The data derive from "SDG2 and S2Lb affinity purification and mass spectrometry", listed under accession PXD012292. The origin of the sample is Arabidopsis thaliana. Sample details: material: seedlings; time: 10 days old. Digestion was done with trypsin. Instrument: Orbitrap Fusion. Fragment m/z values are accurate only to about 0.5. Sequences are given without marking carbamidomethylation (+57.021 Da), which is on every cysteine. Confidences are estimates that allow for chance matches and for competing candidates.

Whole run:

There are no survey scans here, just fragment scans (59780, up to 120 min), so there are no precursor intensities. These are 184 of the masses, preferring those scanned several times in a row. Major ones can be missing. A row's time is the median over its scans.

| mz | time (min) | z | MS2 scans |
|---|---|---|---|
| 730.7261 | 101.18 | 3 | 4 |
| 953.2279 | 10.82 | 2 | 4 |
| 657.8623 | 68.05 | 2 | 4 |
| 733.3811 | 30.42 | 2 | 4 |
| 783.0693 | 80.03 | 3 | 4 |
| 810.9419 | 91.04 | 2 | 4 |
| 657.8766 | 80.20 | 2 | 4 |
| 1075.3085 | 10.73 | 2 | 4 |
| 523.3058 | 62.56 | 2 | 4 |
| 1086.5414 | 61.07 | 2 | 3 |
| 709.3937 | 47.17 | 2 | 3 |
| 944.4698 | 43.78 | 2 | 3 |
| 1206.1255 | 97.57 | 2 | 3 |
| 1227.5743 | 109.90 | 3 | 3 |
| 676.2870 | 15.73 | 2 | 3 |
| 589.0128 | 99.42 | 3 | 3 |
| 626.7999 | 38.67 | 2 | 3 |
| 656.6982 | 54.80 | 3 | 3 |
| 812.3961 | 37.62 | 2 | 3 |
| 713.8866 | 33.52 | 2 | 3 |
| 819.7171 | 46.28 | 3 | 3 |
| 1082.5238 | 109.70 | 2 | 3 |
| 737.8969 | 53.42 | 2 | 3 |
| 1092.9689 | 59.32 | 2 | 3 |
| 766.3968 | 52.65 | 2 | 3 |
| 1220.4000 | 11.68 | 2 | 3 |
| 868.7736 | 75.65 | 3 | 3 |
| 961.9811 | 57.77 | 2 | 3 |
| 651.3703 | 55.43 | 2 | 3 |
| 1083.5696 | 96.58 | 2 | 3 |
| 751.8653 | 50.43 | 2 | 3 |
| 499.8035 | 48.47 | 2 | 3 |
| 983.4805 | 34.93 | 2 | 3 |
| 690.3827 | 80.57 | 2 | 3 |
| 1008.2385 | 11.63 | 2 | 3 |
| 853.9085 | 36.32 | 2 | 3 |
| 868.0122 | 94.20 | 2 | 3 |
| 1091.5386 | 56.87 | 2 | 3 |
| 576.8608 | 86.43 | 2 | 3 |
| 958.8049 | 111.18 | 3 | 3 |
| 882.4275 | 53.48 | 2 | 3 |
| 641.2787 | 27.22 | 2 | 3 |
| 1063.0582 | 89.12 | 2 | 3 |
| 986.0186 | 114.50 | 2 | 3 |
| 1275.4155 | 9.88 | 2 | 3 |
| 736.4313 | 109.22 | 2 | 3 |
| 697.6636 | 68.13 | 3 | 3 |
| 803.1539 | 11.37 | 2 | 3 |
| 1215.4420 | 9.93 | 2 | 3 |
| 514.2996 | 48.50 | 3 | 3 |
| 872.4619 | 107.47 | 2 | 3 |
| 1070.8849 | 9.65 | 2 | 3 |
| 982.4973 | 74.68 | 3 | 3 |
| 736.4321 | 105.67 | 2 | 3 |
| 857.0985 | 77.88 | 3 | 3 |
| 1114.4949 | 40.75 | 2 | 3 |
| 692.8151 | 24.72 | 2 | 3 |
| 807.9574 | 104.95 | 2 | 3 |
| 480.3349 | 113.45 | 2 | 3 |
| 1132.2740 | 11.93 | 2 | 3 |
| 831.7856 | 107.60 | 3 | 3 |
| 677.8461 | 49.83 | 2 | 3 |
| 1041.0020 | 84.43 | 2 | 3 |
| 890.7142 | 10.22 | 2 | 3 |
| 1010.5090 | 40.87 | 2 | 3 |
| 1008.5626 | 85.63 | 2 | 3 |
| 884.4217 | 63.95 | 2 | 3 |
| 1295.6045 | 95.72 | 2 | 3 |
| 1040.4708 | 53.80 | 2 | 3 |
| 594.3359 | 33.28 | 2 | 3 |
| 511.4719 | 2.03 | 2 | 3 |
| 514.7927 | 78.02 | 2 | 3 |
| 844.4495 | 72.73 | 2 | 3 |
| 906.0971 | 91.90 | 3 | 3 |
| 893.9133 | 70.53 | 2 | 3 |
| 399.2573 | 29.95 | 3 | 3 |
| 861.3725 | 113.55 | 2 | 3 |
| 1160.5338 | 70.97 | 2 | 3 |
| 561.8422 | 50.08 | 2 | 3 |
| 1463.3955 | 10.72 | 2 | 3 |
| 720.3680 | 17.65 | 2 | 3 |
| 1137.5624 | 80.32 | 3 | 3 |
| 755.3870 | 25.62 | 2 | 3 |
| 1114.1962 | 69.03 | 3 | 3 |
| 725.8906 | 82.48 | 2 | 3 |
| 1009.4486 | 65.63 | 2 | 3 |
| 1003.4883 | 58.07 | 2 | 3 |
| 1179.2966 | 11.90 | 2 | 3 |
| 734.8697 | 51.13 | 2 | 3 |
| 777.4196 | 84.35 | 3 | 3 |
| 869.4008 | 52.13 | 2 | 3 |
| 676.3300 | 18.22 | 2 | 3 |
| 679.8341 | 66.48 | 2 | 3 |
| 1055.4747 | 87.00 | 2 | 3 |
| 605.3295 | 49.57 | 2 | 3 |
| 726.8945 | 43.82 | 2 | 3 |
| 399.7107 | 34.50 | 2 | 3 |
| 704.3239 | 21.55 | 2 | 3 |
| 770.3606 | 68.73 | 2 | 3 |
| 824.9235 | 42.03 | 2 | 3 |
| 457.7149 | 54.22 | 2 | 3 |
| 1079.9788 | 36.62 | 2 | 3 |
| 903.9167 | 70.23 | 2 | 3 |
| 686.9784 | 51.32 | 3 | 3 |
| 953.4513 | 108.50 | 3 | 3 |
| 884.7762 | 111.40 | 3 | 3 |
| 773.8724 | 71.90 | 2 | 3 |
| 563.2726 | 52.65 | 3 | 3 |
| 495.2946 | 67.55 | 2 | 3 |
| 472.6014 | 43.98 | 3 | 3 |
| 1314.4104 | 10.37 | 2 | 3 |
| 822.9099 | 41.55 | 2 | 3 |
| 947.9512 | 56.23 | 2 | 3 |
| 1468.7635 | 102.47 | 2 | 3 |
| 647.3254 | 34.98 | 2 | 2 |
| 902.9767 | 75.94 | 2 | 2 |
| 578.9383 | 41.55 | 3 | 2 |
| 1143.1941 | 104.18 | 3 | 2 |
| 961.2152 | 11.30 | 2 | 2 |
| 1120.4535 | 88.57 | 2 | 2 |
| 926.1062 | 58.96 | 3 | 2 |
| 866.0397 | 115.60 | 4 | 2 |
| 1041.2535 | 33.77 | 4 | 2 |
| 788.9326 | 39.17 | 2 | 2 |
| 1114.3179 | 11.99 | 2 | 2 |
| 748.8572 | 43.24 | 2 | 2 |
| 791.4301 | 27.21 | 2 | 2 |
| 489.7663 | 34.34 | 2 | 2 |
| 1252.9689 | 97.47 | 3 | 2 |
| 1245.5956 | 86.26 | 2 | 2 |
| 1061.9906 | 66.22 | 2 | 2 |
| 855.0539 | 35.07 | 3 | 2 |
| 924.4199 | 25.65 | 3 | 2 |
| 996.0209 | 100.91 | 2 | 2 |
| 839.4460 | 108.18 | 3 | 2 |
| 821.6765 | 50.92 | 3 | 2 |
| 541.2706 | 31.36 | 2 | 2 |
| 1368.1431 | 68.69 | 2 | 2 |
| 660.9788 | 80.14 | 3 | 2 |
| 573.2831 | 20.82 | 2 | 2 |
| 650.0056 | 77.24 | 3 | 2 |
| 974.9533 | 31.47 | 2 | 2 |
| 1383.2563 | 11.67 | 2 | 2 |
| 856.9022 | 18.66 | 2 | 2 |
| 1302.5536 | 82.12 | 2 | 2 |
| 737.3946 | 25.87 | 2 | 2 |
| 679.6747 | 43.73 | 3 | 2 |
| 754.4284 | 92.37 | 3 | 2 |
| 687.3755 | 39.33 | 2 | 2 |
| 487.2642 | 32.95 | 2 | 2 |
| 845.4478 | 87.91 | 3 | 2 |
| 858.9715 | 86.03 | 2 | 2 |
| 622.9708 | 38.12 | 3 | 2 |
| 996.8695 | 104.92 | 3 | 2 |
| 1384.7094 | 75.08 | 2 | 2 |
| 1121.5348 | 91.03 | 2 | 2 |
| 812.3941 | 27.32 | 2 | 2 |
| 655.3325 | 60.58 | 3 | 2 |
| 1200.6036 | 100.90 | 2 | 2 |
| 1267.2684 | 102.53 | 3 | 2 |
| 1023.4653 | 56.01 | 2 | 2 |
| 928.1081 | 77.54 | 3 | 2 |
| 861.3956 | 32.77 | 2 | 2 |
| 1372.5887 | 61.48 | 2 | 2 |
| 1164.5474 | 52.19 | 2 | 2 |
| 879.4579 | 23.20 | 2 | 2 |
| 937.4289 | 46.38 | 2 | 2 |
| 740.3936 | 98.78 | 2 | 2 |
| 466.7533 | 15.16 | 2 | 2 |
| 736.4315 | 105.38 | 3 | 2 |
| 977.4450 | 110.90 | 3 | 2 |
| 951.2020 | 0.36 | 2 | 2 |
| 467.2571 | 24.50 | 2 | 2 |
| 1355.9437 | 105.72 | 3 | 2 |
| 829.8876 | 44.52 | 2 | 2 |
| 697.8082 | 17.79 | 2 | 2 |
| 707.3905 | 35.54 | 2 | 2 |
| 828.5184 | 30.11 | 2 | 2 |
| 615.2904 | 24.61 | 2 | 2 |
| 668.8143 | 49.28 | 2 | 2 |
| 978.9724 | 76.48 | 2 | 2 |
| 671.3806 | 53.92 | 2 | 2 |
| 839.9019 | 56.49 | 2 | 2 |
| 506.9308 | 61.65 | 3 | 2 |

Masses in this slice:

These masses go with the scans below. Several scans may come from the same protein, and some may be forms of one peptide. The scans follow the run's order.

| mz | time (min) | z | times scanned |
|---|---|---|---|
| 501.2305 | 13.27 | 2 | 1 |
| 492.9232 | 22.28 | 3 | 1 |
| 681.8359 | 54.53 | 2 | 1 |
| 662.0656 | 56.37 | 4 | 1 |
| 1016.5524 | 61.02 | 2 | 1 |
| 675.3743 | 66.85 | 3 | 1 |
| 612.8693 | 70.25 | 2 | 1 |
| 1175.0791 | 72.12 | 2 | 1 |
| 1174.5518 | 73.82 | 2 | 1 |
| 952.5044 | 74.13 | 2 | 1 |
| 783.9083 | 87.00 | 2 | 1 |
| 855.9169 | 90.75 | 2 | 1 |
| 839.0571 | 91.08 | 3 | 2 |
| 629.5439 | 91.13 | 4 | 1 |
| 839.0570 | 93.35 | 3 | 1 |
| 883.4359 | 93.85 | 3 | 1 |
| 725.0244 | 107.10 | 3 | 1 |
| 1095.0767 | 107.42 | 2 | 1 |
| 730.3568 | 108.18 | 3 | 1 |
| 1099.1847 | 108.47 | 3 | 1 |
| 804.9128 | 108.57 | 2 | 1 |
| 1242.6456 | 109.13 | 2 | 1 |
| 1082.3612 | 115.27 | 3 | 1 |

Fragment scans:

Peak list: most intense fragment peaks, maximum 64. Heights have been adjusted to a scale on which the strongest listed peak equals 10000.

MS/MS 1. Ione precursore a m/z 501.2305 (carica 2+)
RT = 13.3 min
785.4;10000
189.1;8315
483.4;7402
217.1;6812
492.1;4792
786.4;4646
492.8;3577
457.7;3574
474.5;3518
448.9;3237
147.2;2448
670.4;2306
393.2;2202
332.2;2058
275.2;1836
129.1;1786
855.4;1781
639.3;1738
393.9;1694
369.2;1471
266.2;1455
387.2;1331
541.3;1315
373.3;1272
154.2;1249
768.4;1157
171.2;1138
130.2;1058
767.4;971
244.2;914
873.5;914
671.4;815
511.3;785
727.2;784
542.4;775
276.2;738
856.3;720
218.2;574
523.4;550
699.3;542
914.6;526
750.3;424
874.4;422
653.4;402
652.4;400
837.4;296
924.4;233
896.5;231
Peptide: SEDEEHKK
Est. probability: 99%
Protein: Heat shock 70 kDa protein 1 (HSP70-1, P22953) (or a close relative)
Identified fragments:
- y(1), 147.2
- y(2), 275.2
- y(4), 541.3
- y(5), 670.4
- y(6), 785.4
- y(6)^2+, 393.2
- y(7), 914.6
- y(7)^2+, 457.7
- b(2), 217.1
- b(3), 332.2
- b(6), 727.2
- b(7), 855.4
- y(1)-H2O, 129.1
- y(4)-H2O, 523.4
- y(5)-H2O, 652.4
- y(5)-NH3, 653.4
- y(6)-H2O, 767.4
- y(6)-NH3, 768.4
- y(7)-H2O, 896.5
- y(7)-H2O^2+, 448.9
- b(7)-H2O, 837.4
- a(2), 189.1
- a(6), 699.3
- p-H2O^2+, 492.1
- y(5) isotope, 671.4
- y(6) isotope, 786.4
- b(7) isotope, 856.3

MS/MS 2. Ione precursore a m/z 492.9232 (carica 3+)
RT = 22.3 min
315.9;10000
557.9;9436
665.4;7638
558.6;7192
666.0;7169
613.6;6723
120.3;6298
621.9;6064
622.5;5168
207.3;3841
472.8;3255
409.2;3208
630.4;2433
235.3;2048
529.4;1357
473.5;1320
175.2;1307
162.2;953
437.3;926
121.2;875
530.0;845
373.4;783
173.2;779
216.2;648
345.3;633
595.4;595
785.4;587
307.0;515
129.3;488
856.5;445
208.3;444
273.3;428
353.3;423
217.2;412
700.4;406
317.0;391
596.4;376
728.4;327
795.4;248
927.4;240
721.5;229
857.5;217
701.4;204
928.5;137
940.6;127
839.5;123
Peptide: FSQGLAQDPTTRR
Est. probability: 99%
Protein: Photosystem I P700 chlorophyll a apoprotein A2 (psaB, P56767)
Identified fragments:
- y(1), 175.2
- y(5), 630.4
- y(6)^2+, 373.4
- y(7)^2+, 437.3
- y(9)^2+, 529.4
- y(10)^2+, 557.9
- y(11)^2+, 621.9
- y(12)^2+, 665.4
- b(2), 235.3
- y(7)-NH3, 856.5
- b(3)-H2O, 345.3
- a(2), 207.3
- y(8)^3+ or y(5)^2+, 315.9
- y(8)^2+ or b(9)^2+, 472.8
- immonium F, 120.3
- y(7)-NH3 isotope, 857.5

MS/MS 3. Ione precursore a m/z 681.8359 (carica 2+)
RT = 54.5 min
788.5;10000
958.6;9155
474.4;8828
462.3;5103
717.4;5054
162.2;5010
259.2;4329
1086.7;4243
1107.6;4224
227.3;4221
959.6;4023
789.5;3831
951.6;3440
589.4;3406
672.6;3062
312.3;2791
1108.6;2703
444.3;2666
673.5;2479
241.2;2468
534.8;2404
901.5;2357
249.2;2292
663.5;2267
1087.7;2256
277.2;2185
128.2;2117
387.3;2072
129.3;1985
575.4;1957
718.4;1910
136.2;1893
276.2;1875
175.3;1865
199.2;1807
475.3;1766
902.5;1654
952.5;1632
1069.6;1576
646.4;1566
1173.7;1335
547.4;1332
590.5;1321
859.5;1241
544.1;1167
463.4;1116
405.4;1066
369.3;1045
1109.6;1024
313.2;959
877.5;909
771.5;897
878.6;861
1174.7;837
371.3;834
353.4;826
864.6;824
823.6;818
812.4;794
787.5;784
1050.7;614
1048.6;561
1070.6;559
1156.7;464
Peptide: [Acetyl]-FSQGLAQDPTTR
Est. probability: 90%
Protein: Photosystem I P700 chlorophyll a apoprotein A2 (psaB, P56767)
Identified fragments:
- y(1), 175.3
- y(2), 276.2
- y(4), 474.4
- y(5), 589.4
- y(6), 717.4
- y(7), 788.5
- y(8), 901.5
- y(9), 958.6
- y(10), 1086.7
- y(10)^2+, 544.1
- y(11), 1173.7
- b(2), 277.2
- b(3), 405.4
- b(4), 462.3
- b(5), 575.4
- b(6), 646.4
- y(7)-NH3, 771.5
- y(11)-NH3, 1156.7
- b(2)-H2O, 259.2
- b(3)-H2O, 387.3
- b(4)-H2O, 444.3
- a(1), 162.2
- a(2), 249.2
- a(5), 547.4
- b(10)-H2O or y(10)-NH3, 1069.6
- p-H2O^2+, 672.6
- b(4) isotope, 463.4
- y(4) isotope, 475.3
- y(5) isotope, 590.5
- y(6) isotope, 718.4
- y(7) isotope, 789.5
- y(8) isotope, 902.5
- y(9) isotope, 959.6
- y(11) isotope, 1174.7

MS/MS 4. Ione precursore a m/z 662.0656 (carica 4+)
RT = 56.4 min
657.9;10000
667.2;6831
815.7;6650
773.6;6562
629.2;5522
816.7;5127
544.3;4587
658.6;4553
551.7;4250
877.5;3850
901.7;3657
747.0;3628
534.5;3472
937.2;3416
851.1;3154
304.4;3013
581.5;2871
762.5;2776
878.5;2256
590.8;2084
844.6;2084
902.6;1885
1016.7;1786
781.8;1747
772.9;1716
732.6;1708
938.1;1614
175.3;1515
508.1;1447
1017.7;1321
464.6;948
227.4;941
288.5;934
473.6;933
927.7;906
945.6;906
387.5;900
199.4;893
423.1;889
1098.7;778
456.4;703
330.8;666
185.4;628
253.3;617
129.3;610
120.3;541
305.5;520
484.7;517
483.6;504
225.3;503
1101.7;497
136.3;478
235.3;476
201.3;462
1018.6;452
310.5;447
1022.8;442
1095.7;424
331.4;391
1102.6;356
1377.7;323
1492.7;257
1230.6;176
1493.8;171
Peptide: RIWFGIATAHDFESHDDITEER
Est. probability: 99%
Protein: Photosystem I P700 chlorophyll a apoprotein A2 (psaB, P56767)
Identified fragments:
- y(1), 175.3
- y(2), 304.4
- y(4), 534.5
- y(6), 762.5
- y(7), 877.5
- y(8)^2+, 508.1
- y(9), 1101.7
- y(9)^2+, 551.7
- y(10), 1230.6
- y(11), 1377.7
- y(12), 1492.7
- y(12)^2+, 747.0
- y(13)^2+, 815.7
- y(13)^3+, 544.3
- y(14)^2+, 851.1
- y(15)^2+, 901.7
- y(16)^2+, 937.2
- y(19)^2+, 1095.7
- b(3), 456.4
- b(5)^2+, 330.8
- b(6), 773.6
- b(6)^2+, 387.5
- b(7), 844.6
- b(7)^2+, 423.1
- b(8), 945.6
- b(8)^2+, 473.6
- b(9), 1016.7
- b(13)^2+, 772.9
- b(15)^3+, 590.8
- b(17)^3+, 667.2
- b(20)^3+, 781.8
- b(2)-NH3, 253.3
- b(8)-H2O, 927.7
- b(8)-H2O^2+, 464.6
- a(1), 129.3
- p-H2O^4+, 657.9
- immonium F, 120.3
- y(7) isotope, 878.5
- b(9) isotope, 1017.7
- y(9) isotope, 1102.6
- y(12) isotope, 1493.8

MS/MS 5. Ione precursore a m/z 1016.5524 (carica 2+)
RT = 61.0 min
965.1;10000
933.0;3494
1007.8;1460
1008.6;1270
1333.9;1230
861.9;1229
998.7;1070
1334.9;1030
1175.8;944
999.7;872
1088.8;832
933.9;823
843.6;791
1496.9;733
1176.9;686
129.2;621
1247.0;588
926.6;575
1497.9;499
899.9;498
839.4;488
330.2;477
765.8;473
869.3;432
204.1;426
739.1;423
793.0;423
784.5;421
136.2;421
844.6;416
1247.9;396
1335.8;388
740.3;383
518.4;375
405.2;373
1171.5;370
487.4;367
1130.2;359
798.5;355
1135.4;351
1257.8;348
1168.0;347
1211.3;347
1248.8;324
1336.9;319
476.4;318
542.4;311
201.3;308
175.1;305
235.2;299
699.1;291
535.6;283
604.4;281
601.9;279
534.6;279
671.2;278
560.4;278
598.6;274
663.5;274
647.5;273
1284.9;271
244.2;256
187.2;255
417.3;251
Peptide: FSISTYSASGVALTSTALKK
Est. probability: 99%
Protein: Mitochondrial outer membrane protein porin 2 (VDAC2, Q9FJX3)
Identified fragments:
- y(5), 560.4
- y(6), 647.5
- y(8), 861.9
- y(9), 933.0
- y(11), 1088.8
- y(12), 1175.8
- y(13), 1247.0
- y(14), 1333.9
- y(15), 1496.9
- b(2), 235.2
- b(12), 1171.5
- b(13), 1284.9
- y(1)-H2O, 129.2
- y(5)-H2O, 542.4
- b(3)-H2O, 330.2
- b(4)-H2O, 417.3
- b(5)-H2O, 518.4
- b(8)-H2O, 839.4
- b(9)-H2O, 926.6
- p-H2O^2+, 1007.8
- immonium Y, 136.2
- y(9) isotope, 933.9
- y(12) isotope, 1176.9
- y(13) isotope, 1247.9
- y(14) isotope, 1334.9
- y(15) isotope, 1497.9

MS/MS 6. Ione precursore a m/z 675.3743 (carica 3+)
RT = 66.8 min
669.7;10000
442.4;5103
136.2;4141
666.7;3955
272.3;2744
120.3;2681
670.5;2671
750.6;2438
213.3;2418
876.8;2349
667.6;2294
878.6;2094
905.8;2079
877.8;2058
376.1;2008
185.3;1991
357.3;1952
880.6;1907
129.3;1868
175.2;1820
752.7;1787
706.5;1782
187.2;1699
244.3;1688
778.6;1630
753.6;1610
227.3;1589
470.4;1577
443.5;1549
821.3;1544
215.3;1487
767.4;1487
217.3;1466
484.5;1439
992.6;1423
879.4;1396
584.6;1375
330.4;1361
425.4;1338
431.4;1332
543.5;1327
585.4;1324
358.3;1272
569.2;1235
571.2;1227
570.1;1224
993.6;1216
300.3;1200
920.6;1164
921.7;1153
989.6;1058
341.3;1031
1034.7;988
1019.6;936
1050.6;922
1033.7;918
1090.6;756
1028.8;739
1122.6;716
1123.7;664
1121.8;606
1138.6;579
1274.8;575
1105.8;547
Peptide: [Acetyl]-LNNHGTLGALLQHEVLPR
Est. probability: 80%
Protein: Mitochondrial outer membrane protein porin 2 (VDAC2, Q9FJX3), if the peptide is right
Identified fragments:
- y(1), 175.2
- y(2), 272.3
- y(4), 484.5
- y(6), 750.6
- y(6)^2+, 376.1
- y(7), 878.6
- y(14)^2+, 752.7
- y(15)^2+, 821.3
- b(8)^2+, 425.4
- b(9), 920.6
- b(10), 1033.7
- b(12), 1274.8
- b(13)^2+, 706.5
- p-H2O^3+, 669.7
- y(7) isotope, 879.4

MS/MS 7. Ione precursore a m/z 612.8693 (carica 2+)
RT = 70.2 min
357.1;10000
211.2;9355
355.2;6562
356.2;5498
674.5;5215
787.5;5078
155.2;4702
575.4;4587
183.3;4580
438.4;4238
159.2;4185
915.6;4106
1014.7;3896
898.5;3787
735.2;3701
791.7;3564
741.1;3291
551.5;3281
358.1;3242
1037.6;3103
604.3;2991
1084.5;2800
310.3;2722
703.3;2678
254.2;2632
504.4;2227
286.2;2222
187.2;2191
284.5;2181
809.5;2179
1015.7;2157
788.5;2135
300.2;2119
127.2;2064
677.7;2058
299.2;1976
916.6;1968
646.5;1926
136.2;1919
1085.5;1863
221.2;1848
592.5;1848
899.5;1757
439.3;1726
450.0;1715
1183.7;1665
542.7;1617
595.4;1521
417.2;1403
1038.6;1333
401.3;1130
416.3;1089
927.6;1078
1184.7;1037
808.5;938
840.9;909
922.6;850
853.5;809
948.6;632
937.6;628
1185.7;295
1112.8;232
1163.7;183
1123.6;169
Peptide: [Delta:H(2)C(2)]-LAVQLVAGGSGVK
Est. probability: 85%
Protein: D-3-phosphoglycerate dehydrogenase 1, chloroplastic (PGDH1, O49485)
Identified fragments:
- y(6), 504.4
- y(7), 575.4
- y(8), 674.5
- y(9), 787.5
- y(10), 915.6
- y(11), 1014.7
- b(2), 211.2
- b(3), 310.3
- b(4), 438.4
- b(5), 551.5
- b(10), 922.6
- y(3)-NH3, 286.2
- a(2), 183.3
- b(4) isotope, 439.3
- y(9) isotope, 788.5
- y(10) isotope, 916.6
- y(11) isotope, 1015.7

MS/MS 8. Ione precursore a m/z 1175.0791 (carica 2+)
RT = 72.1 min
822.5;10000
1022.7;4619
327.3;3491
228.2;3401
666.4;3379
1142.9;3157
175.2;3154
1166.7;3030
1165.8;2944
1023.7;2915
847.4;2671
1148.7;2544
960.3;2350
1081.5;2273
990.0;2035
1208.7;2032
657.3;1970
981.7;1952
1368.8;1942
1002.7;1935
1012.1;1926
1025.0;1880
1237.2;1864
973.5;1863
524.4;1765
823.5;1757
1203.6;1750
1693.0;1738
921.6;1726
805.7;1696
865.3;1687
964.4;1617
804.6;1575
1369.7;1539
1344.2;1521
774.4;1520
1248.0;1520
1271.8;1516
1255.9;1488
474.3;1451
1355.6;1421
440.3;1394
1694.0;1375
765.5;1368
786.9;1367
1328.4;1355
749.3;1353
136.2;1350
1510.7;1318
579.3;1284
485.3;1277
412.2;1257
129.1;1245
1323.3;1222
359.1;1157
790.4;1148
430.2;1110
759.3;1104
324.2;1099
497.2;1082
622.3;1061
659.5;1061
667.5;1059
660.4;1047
Peptide: NLVSQDPVQCSVTVGVSQFER
Est. probability: 99%
Protein: Protein TPLATE (TPLATE, F4J8D3)
Identified fragments:
- y(1), 175.2
- y(4), 579.3
- y(5), 666.4
- y(6), 765.5
- y(7), 822.5
- y(8), 921.6
- y(9), 1022.7
- y(11), 1208.7
- y(12), 1368.8
- y(15), 1693.0
- y(18)^2+, 1012.1
- b(2), 228.2
- b(3), 327.3
- b(6), 657.3
- b(9), 981.7
- b(5)-H2O, 524.4
- y(5) isotope, 667.5
- y(7) isotope, 823.5
- y(9) isotope, 1023.7
- y(12) isotope, 1369.7
- y(15) isotope, 1694.0

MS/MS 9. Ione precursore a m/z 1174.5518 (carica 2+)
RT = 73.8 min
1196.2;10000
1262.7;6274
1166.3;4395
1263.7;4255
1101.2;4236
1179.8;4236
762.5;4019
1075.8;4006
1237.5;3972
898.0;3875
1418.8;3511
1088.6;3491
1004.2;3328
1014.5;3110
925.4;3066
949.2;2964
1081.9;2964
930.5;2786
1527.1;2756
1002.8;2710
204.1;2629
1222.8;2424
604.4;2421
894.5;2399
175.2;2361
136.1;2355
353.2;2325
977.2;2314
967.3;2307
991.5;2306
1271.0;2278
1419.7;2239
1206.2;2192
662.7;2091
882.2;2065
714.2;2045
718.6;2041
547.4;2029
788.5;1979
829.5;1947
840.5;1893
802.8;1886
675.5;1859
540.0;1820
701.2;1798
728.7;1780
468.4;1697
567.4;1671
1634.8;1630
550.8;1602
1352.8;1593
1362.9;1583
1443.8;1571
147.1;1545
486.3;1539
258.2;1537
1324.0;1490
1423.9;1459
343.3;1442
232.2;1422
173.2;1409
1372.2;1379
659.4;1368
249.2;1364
Peptide: SLGIDVEDTGVSSYYSAGSEVGR
Est. probability: 99%
Protein: DNA damage-repair/toleration protein DRT102 (DRT102, Q05212)
Identified fragments:
- y(1), 175.2
- y(2), 232.2
- y(5), 547.4
- y(6), 604.4
- y(7), 675.5
- y(8), 762.5
- y(9), 925.4
- y(10), 1088.6
- y(12), 1262.7
- y(14), 1418.8
- y(16), 1634.8
- b(3), 258.2
- b(5), 486.3
- b(8), 829.5
- b(9), 930.5
- b(14), 1423.9
- b(5)-H2O, 468.4
- b(6)-H2O, 567.4
- a(2), 173.2
- a(4), 343.3
- immonium Y, 136.1
- y(12) isotope, 1263.7
- y(14) isotope, 1419.7

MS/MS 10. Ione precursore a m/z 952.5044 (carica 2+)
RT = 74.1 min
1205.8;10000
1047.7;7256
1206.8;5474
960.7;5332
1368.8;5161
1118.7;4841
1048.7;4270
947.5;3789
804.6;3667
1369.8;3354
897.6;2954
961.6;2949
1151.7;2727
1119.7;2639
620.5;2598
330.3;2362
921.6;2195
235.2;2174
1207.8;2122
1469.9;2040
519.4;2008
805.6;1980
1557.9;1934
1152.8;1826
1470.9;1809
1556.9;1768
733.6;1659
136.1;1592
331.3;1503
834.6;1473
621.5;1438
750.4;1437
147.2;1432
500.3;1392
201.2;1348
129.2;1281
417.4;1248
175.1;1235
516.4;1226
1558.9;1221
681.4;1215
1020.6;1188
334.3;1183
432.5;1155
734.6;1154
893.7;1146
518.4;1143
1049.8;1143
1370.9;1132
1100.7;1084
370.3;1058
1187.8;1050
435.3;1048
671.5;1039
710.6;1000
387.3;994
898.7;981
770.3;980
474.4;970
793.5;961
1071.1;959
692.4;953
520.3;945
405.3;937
Relative to scan 5, this peptide measures about 128.10 Da lighter. Shared peaks include that scan's b(2). Moved by the same mass: that scan's y(5) to 432.5 (y(4) here), y(6) to 519.4 (y(5) here), y(8) to 733.6 (y(7) here), y(9) to 804.6 (y(8) here), y(11) to 960.7 (y(10) here).
Peptide: FSISTYSASGVALTSTALK
Est. probability: 99%
Protein: Mitochondrial outer membrane protein porin 2 (VDAC2, Q9FJX3)
Identified fragments:
- y(1), 147.2
- y(4), 432.5
- y(5), 519.4
- y(6), 620.5
- y(7), 733.6
- y(8), 804.6
- y(10), 960.7
- y(11), 1047.7
- y(12), 1118.7
- y(13), 1205.8
- y(14), 1368.8
- y(15), 1469.9
- y(16), 1556.9
- b(2), 235.2
- b(4), 435.3
- y(1)-H2O, 129.2
- y(13)-H2O, 1187.8
- b(3)-H2O, 330.3
- b(4)-H2O, 417.4
- b(5)-H2O, 518.4
- b(6)-H2O, 681.4
- a(6), 671.5
- y(12)-H2O or b(11), 1100.7
- immonium Y, 136.1
- y(5) isotope, 520.3
- y(8) isotope, 805.6
- y(10) isotope, 961.6
- y(11) isotope, 1048.7
- y(12) isotope, 1119.7
- y(13) isotope, 1206.8
- y(14) isotope, 1369.8
- y(15) isotope, 1470.9
- y(16) isotope, 1557.9

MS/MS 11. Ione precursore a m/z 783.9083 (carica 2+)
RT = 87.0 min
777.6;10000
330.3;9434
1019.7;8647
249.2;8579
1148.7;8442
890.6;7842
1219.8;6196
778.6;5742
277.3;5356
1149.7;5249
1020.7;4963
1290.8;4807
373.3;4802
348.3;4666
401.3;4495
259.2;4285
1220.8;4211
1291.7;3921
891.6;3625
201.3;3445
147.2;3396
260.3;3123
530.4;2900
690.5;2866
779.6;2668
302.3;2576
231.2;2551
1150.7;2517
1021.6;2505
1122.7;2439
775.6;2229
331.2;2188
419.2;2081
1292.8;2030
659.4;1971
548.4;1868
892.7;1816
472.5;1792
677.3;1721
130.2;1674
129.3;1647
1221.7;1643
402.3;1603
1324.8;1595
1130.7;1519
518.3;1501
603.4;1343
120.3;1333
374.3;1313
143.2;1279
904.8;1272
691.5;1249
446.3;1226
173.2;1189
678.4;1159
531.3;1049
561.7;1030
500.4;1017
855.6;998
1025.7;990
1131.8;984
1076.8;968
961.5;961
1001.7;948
Peptide: EFAAEEISSMVLIK
Est. probability: 99%
Protein: Heat shock 70 kDa protein 1 (HSP70-1, P22953)
Identified fragments:
- y(1), 147.2
- y(3), 373.3
- y(4), 472.5
- y(5), 603.4
- y(6), 690.5
- y(7), 777.6
- y(8), 890.6
- y(9), 1019.7
- y(10), 1148.7
- y(11), 1219.8
- y(12), 1290.8
- b(2), 277.3
- b(3), 348.3
- b(4), 419.2
- b(5), 548.4
- b(6), 677.3
- y(1)-H2O, 129.3
- y(1)-NH3, 130.2
- y(9)-H2O, 1001.7
- y(10)-H2O, 1130.7
- b(2)-H2O, 259.2
- b(3)-H2O, 330.3
- b(4)-H2O, 401.3
- b(5)-H2O, 530.4
- b(6)-H2O, 659.4
- a(2), 249.2
- immonium F, 120.3
- y(3) isotope, 374.3
- b(4)-H2O isotope, 402.3
- b(5)-H2O isotope, 531.3
- y(6) isotope, 691.5
- y(7) isotope, 778.6
- y(8) isotope, 891.6
- y(9) isotope, 1020.7
- y(10)-H2O isotope, 1131.8
- y(10) isotope, 1149.7
- y(11) isotope, 1220.8
- y(12) isotope, 1291.7

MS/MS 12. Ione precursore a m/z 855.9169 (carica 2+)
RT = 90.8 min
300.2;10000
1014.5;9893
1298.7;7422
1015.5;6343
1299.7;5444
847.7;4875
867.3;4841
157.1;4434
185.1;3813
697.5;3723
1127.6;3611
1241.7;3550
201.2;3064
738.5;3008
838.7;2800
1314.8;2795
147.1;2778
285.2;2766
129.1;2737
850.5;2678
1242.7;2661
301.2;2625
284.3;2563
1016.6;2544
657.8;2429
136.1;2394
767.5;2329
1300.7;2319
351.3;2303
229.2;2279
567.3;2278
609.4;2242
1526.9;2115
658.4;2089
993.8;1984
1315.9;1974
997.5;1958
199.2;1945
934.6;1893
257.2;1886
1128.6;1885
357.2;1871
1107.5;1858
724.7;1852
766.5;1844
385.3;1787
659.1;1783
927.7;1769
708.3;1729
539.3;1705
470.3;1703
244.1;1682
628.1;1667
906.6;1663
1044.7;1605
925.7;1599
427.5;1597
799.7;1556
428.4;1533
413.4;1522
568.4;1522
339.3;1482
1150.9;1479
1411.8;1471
Peptide: ALDLGNLFEEEEGFK
Est. probability: 99%
Protein: non-specific serine/threonine protein kinase (AT9943_LOCUS19735, A0A7G2FA97)
Identified fragments:
- y(1), 147.1
- y(3), 351.3
- y(5), 609.4
- y(6), 738.5
- y(7), 867.3
- y(8), 1014.5
- y(9), 1127.6
- y(10), 1241.7
- y(11), 1298.7
- y(12), 1411.8
- y(13), 1526.9
- b(2), 185.1
- b(3), 300.2
- b(4), 413.4
- b(5), 470.3
- b(7), 697.5
- y(1)-H2O, 129.1
- y(8)-NH3, 997.5
- b(6)-NH3, 567.3
- a(2), 157.1
- a(4), 385.3
- y(8) isotope, 1015.5
- y(9) isotope, 1128.6
- y(10) isotope, 1242.7
- y(11) isotope, 1299.7

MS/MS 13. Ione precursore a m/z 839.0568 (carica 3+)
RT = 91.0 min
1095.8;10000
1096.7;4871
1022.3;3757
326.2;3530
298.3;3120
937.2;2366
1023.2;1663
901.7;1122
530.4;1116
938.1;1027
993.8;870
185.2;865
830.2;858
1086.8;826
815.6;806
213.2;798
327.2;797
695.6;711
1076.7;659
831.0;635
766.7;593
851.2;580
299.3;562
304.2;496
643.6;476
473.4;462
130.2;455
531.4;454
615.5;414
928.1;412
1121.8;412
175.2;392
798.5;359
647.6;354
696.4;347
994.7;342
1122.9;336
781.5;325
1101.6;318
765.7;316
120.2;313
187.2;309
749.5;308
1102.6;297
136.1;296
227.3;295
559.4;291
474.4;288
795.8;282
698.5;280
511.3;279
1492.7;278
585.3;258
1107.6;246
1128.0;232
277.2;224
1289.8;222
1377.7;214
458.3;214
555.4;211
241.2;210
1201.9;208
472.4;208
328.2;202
Against scan 4, the neutral mass is about 130.08 Da lighter. Shared peaks include that scan's y(2), y(9), y(11), y(12), y(14)^2+, y(15)^2+, y(16)^2+ and y(19)^2+. Moved by the same mass: that scan's b(3) to 326.2 (b(2) here).
Peptide: [Delta:H(2)C(2)]-IWFGIATAHDFESHDDITEER
Est. probability: 85%
Protein: Photosystem I P700 chlorophyll a apoprotein A2 (psaB, P56767)
Identified fragments:
- y(1), 175.2
- y(2), 304.2
- y(5), 647.6
- y(9), 1101.6
- y(11), 1377.7
- y(12), 1492.7
- y(14)^2+, 851.2
- y(15)^2+, 901.7
- y(16)^2+, 937.2
- y(17)^2+, 993.8
- y(18)^2+, 1022.3
- y(19)^2+, 1095.8
- b(2), 326.2
- b(3), 473.4
- b(4), 530.4
- y(19)-H2O^2+, 1086.8
- a(2), 298.3
- b(7) or y(13)^2+, 815.6
- immonium F, 120.2
- b(4) isotope, 531.4

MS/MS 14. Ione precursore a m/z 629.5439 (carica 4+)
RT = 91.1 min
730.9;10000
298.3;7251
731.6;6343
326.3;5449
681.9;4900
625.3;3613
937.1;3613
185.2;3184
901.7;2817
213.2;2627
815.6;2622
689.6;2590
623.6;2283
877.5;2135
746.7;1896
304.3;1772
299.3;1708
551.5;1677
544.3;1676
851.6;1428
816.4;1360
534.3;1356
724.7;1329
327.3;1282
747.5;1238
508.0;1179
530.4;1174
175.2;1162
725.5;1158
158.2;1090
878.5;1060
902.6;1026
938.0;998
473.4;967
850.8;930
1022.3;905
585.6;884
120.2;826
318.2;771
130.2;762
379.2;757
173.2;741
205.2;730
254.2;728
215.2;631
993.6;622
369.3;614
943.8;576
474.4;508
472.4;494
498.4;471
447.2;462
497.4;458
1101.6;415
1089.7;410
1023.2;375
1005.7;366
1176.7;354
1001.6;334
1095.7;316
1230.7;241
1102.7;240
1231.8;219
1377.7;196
The same neutral mass as scan 13, in a different charge state and at about the same time. Shared peaks include scan 13's y(9), y(11), y(14)^2+, y(15)^2+, y(16)^2+, y(17)^2+, y(18)^2+ and y(19)^2+.
Peptide: [Delta:H(2)C(2)]-IWFGIATAHDFESHDDITEER
Est. probability: 85%
Protein: Photosystem I P700 chlorophyll a apoprotein A2 (psaB, P56767)
Identified fragments:
- y(1), 175.2
- y(2), 304.3
- y(4), 534.3
- y(7), 877.5
- y(8)^2+, 508.0
- y(9), 1101.6
- y(9)^2+, 551.5
- y(10), 1230.7
- y(11), 1377.7
- y(11)^2+, 689.6
- y(12)^2+, 746.7
- y(12)^3+, 498.4
- y(13)^3+, 544.3
- y(14)^2+, 850.8
- y(15)^2+, 901.7
- y(16)^2+, 937.1
- y(17)^2+, 993.6
- y(18)^2+, 1022.3
- y(18)^3+, 681.9
- y(19)^2+, 1095.7
- y(19)^3+, 730.9
- b(2), 326.3
- b(3), 473.4
- b(4), 530.4
- b(15)^3+, 585.6
- y(1)-NH3, 158.2
- b(9)-H2O, 1005.7
- a(2), 298.3
- y(13)^2+ or b(7), 815.6
- immonium F, 120.2
- y(7) isotope, 878.5
- y(9) isotope, 1102.7
- y(10) isotope, 1231.8

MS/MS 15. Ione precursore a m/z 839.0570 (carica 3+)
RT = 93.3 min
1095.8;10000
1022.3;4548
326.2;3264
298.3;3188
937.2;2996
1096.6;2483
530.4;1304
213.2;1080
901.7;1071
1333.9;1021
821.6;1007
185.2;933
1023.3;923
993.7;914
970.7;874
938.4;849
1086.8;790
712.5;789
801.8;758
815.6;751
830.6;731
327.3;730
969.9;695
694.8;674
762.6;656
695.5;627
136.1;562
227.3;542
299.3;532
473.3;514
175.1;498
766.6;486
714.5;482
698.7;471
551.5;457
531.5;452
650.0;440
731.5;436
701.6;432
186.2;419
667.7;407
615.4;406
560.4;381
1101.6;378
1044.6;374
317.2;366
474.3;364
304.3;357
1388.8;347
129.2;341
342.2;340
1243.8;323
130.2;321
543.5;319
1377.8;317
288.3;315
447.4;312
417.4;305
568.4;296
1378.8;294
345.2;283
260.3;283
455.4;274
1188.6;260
The same precursor as scan 13, but 2 min later. Shared peaks include scan 13's y(2), y(9), y(11), y(15)^2+, y(16)^2+, y(17)^2+, y(18)^2+ and y(19)^2+.
Peptide: [Delta:H(2)C(2)]-IWFGIATAHDFESHDDITEER
Est. probability: 85%
Protein: Photosystem I P700 chlorophyll a apoprotein A2 (psaB, P56767)
Identified fragments:
- y(1), 175.1
- y(2), 304.3
- y(6), 762.6
- y(9), 1101.6
- y(9)^2+, 551.5
- y(11), 1377.8
- y(15)^2+, 901.7
- y(16)^2+, 937.2
- y(17)^2+, 993.7
- y(18)^2+, 1022.3
- y(19)^2+, 1095.8
- y(20)^2+, 1188.6
- b(2), 326.2
- b(3), 473.3
- b(4), 530.4
- b(6), 714.5
- b(3)-H2O, 455.4
- a(2), 298.3
- b(4) isotope, 531.5
- y(11) isotope, 1378.8

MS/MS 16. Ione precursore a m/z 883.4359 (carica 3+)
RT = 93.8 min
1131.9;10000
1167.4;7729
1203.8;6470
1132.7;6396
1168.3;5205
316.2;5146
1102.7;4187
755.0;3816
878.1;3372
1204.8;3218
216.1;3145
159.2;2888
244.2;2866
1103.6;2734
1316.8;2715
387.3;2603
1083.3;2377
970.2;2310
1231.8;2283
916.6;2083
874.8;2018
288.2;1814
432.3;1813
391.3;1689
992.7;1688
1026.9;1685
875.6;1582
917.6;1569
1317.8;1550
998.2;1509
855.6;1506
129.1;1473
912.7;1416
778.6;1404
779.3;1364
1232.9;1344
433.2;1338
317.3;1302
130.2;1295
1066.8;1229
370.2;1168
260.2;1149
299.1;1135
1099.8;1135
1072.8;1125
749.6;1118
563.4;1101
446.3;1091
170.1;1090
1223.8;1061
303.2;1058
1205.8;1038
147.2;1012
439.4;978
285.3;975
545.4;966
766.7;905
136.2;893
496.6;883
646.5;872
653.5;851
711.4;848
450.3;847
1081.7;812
Peptide: WEAPLIDNPDFKDDPELYVFPK
Est. probability: 50%
Could also be: WEAPLIDNPDFKDDPEIYVFPK (50%)
Leucine and isoleucine cannot be told apart here.
Protein: Calreticulin-2 (CRT2, Q38858)
Identified fragments, assuming the first:
- y(1), 147.2
- y(2), 244.2
- y(3), 391.3
- y(5), 653.5
- y(8), 992.7
- y(12)^2+, 749.6
- y(14)^2+, 855.6
- y(15)^2+, 912.7
- y(16)^2+, 970.2
- y(17)^2+, 1026.9
- y(18)^2+, 1083.3
- y(19)^2+, 1131.9
- y(19)^3+, 755.0
- y(20)^2+, 1167.4
- y(20)^3+, 778.6
- y(21)^2+, 1231.8
- b(2), 316.2
- b(3), 387.3
- a(2), 288.2
- immonium Y, 136.2
- immonium W, 159.2

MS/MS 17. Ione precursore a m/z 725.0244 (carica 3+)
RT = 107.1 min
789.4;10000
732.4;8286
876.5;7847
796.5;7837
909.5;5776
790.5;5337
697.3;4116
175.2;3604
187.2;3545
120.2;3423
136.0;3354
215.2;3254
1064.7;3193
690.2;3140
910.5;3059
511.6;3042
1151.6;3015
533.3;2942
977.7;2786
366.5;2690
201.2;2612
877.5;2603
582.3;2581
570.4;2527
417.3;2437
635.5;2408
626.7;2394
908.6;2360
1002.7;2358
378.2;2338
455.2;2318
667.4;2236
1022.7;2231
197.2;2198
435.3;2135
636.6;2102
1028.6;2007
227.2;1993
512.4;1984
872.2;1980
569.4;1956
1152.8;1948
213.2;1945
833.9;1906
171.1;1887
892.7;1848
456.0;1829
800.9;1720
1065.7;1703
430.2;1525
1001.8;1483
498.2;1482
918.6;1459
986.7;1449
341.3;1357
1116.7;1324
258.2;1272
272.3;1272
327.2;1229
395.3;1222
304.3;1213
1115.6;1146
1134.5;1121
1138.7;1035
Peptide: [Delta:H(2)C(2)]-TSYGFDVLLSSTSGPAFNAGR
Est. probability: 85%
Protein: Photosystem I P700 chlorophyll a apoprotein A2 (psaB, P56767)
Identified fragments:
- y(1), 175.2
- y(4), 417.3
- y(6), 635.5
- y(7), 732.4
- y(8), 789.4
- y(8)^2+, 395.3
- y(9), 876.5
- y(10), 977.7
- y(11), 1064.7
- y(12), 1151.6
- b(2), 215.2
- b(3), 378.2
- b(4), 435.3
- b(5), 582.3
- b(6), 697.3
- b(8), 909.5
- b(9), 1022.7
- b(2)-H2O, 197.2
- a(2), 187.2
- y(16)^2+ or b(7), 796.5
- immonium F, 120.2
- immonium Y, 136.0
- y(8) isotope, 790.5
- y(9) isotope, 877.5
- b(8) isotope, 910.5
- y(11) isotope, 1065.7
- y(12) isotope, 1152.8

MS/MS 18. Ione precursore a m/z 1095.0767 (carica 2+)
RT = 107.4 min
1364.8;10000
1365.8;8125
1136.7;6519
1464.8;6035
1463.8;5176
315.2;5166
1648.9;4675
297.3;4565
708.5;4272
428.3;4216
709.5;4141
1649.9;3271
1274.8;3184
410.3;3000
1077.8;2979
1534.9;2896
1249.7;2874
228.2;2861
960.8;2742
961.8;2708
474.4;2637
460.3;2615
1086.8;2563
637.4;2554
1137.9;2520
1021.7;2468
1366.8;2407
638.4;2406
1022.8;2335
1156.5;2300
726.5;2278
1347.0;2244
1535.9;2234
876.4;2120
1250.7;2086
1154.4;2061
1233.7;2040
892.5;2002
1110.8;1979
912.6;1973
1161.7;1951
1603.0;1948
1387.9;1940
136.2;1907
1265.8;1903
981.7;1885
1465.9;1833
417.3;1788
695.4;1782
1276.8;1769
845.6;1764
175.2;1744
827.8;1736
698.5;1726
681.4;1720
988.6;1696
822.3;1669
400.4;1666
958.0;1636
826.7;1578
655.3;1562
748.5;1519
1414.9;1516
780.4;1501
Peptide: INSILNAVDIDEALAYGLER
Est. probability: 99%
Protein: ABC transporter B family member 28 (ABCB28, Q8LPQ6)
Identified fragments:
- y(1), 175.2
- y(3), 417.3
- y(4), 474.4
- y(6), 708.5
- y(8), 892.5
- y(9), 1021.7
- y(10), 1136.7
- y(11), 1249.7
- y(12), 1364.8
- y(13), 1463.8
- y(14), 1534.9
- y(15), 1648.9
- y(18)^2+, 981.7
- b(2), 228.2
- b(3), 315.2
- b(4), 428.3
- b(7), 726.5
- b(3)-H2O, 297.3
- b(4)-H2O, 410.3
- b(14)-NH3, 1464.8
- a(7), 698.5
- a(9), 912.6
- a(4) or y(3)-NH3, 400.4
- y(5) or b(6)-H2O, 637.4
- immonium Y, 136.2
- y(10) isotope, 1137.9
- y(11) isotope, 1250.7
- y(12) isotope, 1365.8
- b(14)-NH3 isotope, 1465.9
- y(15) isotope, 1649.9

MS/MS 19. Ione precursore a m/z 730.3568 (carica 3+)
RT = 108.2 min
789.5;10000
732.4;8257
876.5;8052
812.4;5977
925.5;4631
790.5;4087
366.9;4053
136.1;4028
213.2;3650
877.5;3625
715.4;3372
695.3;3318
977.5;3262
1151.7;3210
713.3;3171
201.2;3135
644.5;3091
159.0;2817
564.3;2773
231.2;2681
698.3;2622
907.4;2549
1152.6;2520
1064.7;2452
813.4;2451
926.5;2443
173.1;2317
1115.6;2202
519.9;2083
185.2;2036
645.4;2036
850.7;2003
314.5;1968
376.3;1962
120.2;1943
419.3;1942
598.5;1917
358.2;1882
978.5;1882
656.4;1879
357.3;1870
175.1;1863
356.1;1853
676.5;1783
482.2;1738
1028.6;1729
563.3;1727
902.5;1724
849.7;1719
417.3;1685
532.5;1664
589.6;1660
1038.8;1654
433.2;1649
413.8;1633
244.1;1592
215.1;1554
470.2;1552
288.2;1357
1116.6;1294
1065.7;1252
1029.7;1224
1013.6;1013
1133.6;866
Against scan 17, the neutral mass is about 16.00 Da heavier. Shared peaks include scan 17's y(1), y(4), y(7), y(8), y(9), y(10), y(11) and y(12). Moved by the same mass: scan 17's b(2) to 231.2, b(6) to 713.3, b(8) to 925.5.
Peptide: [Acetyl]-TSYGFDVLLSSTSGPAFNAGR
Est. probability: 75%
Protein: Photosystem I P700 chlorophyll a apoprotein A2 (psaB, P56767), if the peptide is right
Identified fragments:
- y(1), 175.1
- y(4), 417.3
- y(5), 564.3
- y(7), 732.4
- y(7)^2+, 366.9
- y(8), 789.5
- y(9), 876.5
- y(10), 977.5
- y(11), 1064.7
- y(12), 1151.7
- b(2), 231.2
- b(6), 713.3
- b(7), 812.4
- b(8), 925.5
- b(10)^2+, 563.3
- y(2)-NH3, 215.1
- y(7)-NH3, 715.4
- y(12)-H2O, 1133.6
- b(2)-H2O, 213.2
- b(3)-H2O, 376.3
- b(4)-H2O, 433.2
- b(6)-H2O, 695.3
- b(8)-H2O, 907.4
- immonium F, 120.2
- immonium Y, 136.1
- y(8) isotope, 790.5
- b(7) isotope, 813.4
- y(9) isotope, 877.5
- b(8) isotope, 926.5
- y(10) isotope, 978.5
- y(11) isotope, 1065.7
- y(12) isotope, 1152.6

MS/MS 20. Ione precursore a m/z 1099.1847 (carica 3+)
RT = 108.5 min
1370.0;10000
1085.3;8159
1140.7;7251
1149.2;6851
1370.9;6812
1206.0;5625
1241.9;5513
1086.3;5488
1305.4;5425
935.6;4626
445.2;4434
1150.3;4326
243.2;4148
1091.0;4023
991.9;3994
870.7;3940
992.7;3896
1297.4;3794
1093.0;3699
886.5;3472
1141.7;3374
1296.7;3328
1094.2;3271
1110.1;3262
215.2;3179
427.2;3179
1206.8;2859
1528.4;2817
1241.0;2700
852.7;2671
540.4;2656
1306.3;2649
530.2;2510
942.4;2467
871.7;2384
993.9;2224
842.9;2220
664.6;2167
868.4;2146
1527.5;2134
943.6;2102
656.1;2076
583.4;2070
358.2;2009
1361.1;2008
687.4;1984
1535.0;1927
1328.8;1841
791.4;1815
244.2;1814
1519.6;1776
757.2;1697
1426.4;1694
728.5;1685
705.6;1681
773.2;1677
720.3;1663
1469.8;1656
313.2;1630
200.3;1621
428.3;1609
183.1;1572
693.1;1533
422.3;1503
Peptide: IEDSIEQAIQWLEGNQLAEADEFEDKM[Oxidation]K
Est. probability: 99%
Protein: Heat shock 70 kDa protein 1 (HSP70-1, P22953)
Identified fragments:
- y(3), 422.3
- y(7), 942.4
- y(11), 1328.8
- y(16)^2+, 935.6
- y(17)^2+, 991.9
- y(18)^2+, 1085.3
- y(19)^2+, 1149.2
- y(20)^2+, 1206.0
- y(21)^2+, 1241.0
- y(22)^2+, 1305.4
- y(23)^2+, 1370.0
- y(24)^2+, 1426.4
- y(25)^2+, 1469.8
- y(26)^2+, 1527.5
- b(2), 243.2
- b(3), 358.2
- b(4), 445.2
- b(6), 687.4
- b(8), 886.5
- b(4)-H2O, 427.2
- b(5)-H2O, 540.4
- b(8)-H2O, 868.4
- a(2), 215.2
- y(22)^3+ or y(15)^2+, 870.7

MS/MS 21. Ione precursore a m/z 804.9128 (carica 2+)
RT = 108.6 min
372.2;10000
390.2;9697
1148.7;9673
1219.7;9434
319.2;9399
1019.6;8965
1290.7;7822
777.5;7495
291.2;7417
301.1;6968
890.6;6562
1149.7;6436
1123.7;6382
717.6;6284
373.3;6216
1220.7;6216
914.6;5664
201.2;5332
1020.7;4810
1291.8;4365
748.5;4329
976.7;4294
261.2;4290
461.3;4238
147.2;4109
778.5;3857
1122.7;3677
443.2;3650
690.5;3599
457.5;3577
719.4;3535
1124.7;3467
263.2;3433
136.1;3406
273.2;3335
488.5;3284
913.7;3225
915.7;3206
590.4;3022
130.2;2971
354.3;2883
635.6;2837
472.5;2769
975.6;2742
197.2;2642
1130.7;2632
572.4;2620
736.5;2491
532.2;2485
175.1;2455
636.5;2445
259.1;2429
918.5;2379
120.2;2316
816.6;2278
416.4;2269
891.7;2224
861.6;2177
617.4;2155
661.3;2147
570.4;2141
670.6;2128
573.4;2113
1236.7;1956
Relative to scan 11, the neutral mass is about 42.01 Da heavier. The peaks in common include that scan's y(4), y(6), y(7), y(8), y(9), y(10), y(11) and y(12). Moved by the same mass: scan 11's b(2) to 319.2, b(3) to 390.2, b(4) to 461.3, b(5) to 590.4, b(6) to 719.4.
Peptide: [Acetyl]-EFAAEEISSMVLIK
Est. probability: 75%
Protein: Heat shock 70 kDa protein 1 (HSP70-1, P22953), if the peptide is right
Identified fragments:
- y(1), 147.2
- y(4), 472.5
- y(6), 690.5
- y(7), 777.5
- y(8), 890.6
- y(9), 1019.6
- y(10), 1148.7
- y(11), 1219.7
- y(12), 1290.7
- b(2), 319.2
- b(3), 390.2
- b(4), 461.3
- b(5), 590.4
- b(6), 719.4
- b(11), 1236.7
- y(1)-NH3, 130.2
- y(10)-H2O, 1130.7
- b(2)-H2O, 301.1
- b(3)-H2O, 372.2
- b(4)-H2O, 443.2
- b(5)-H2O, 572.4
- a(2), 291.2
- immonium F, 120.2
- y(7) isotope, 778.5
- y(8) isotope, 891.7
- y(9) isotope, 1020.7
- y(10) isotope, 1149.7
- y(11) isotope, 1220.7
- y(12) isotope, 1291.8

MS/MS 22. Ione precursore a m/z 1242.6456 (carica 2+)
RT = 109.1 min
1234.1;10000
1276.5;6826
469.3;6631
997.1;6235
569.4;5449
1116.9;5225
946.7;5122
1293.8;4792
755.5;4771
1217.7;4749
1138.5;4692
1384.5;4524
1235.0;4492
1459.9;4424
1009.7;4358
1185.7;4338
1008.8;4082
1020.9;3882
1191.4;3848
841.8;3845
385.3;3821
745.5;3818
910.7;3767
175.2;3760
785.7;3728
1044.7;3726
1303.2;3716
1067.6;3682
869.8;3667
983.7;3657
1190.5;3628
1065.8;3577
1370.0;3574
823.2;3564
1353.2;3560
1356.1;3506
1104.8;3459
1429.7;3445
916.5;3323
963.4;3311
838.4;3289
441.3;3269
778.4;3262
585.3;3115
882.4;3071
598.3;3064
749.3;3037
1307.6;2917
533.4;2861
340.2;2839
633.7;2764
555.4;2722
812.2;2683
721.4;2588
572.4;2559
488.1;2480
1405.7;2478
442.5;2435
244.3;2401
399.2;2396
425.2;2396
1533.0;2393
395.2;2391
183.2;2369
Peptide: NPQEPSCLVELTGYDLIGLPLR
Est. probability: 90%
Protein: Leucine--tRNA ligase, cytoplasmic (At1g09620, F4I116)
Identified fragments:
- y(1), 175.2
- y(3), 385.3
- y(5), 555.4
- y(11), 1217.7
- y(13), 1459.9
- y(16)^2+, 916.5
- y(18)^2+, 1008.8
- y(21)^2+, 1185.7
- b(3), 340.2
- b(4), 469.3
- y(13)-H2O^2+, 721.4
- a(4), 441.3
- p-H2O^2+, 1234.1

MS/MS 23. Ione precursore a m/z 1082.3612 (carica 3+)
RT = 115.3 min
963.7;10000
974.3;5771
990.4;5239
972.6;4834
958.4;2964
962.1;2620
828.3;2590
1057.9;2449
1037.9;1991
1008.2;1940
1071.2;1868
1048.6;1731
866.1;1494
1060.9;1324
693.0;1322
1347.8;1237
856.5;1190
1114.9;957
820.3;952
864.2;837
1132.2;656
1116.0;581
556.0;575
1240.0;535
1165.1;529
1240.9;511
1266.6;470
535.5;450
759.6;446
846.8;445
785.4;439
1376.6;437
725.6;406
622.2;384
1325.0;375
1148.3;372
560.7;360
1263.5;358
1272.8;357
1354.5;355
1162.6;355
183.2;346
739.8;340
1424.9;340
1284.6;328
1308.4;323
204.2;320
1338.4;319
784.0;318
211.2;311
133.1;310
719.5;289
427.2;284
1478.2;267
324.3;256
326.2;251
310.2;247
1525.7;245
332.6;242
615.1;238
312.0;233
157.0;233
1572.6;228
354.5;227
Peptide: not identified

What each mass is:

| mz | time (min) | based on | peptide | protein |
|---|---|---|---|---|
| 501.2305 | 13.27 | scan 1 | SEDEEHKK | HSP70-1 (or a close relative) |
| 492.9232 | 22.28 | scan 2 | FSQGLAQDPTTRR | psaB |
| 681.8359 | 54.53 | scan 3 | [Acetyl]-FSQGLAQDPTTR | psaB |
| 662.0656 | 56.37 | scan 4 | RIWFGIATAHDFESHDDITEER | psaB |
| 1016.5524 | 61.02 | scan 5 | FSISTYSASGVALTSTALKK | VDAC2 |
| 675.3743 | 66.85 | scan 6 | [Acetyl]-LNNHGTLGALLQHEVLPR (uncertain) | VDAC2, if the peptide is right |
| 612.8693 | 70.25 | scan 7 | [Delta:H(2)C(2)]-LAVQLVAGGSGVK | PGDH1 |
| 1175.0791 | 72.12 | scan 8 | NLVSQDPVQCSVTVGVSQFER | TPLATE |
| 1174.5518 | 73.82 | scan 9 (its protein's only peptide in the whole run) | SLGIDVEDTGVSSYYSAGSEVGR | DRT102 (rests on one peptide) |
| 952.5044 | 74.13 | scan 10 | FSISTYSASGVALTSTALK | VDAC2 |
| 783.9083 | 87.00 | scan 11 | EFAAEEISSMVLIK | HSP70-1 |
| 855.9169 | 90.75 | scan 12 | ALDLGNLFEEEEGFK | non-specific serine/threonine protein kinase (A0A7G2FA97) |
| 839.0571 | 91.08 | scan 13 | [Delta:H(2)C(2)]-IWFGIATAHDFESHDDITEER | psaB |
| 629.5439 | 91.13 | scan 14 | [Delta:H(2)C(2)]-IWFGIATAHDFESHDDITEER | psaB |
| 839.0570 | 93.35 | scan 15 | [Delta:H(2)C(2)]-IWFGIATAHDFESHDDITEER | psaB |
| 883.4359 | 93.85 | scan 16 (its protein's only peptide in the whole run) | WEAPLIDNPDFKDDPELYVFPK (I or L uncertain) | CRT2 (rests on one peptide) |
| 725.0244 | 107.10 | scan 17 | [Delta:H(2)C(2)]-TSYGFDVLLSSTSGPAFNAGR | psaB |
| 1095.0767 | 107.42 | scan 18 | INSILNAVDIDEALAYGLER | ABCB28 |
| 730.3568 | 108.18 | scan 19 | [Acetyl]-TSYGFDVLLSSTSGPAFNAGR (uncertain) | psaB, if the peptide is right |
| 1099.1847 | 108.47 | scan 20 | IEDSIEQAIQWLEGNQLAEADEFEDKM[Oxidation]K | HSP70-1 |
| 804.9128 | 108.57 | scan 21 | [Acetyl]-EFAAEEISSMVLIK (uncertain) | HSP70-1, if the peptide is right |
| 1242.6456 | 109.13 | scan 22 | NPQEPSCLVELTGYDLIGLPLR | At1g09620 |
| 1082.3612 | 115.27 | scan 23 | no label | - |

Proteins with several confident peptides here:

- Scans 1, 11 and 20: 3 peptides of Heat shock 70 kDa protein 1 (HSP70-1, P22953). These scans cover residues 117-130, 533-540 and 576-603 of its 651 residues. 1 of the peptides could also come from a close relative. Scan 21 may belong here too.
- Scans 2, 3, 4, 13, 14, 15 and 17: 5 peptides of Photosystem I P700 chlorophyll a apoprotein A2 (psaB, P56767). These scans cover residues 8-41 and 470-490 of its 734 residues. Scan 19 may belong here too.
- Scans 5 and 10: 2 peptides of Mitochondrial outer membrane protein porin 2 (VDAC2, Q9FJX3). These scans cover residues 29-48 of its 276 residues. Scan 6 may belong here too.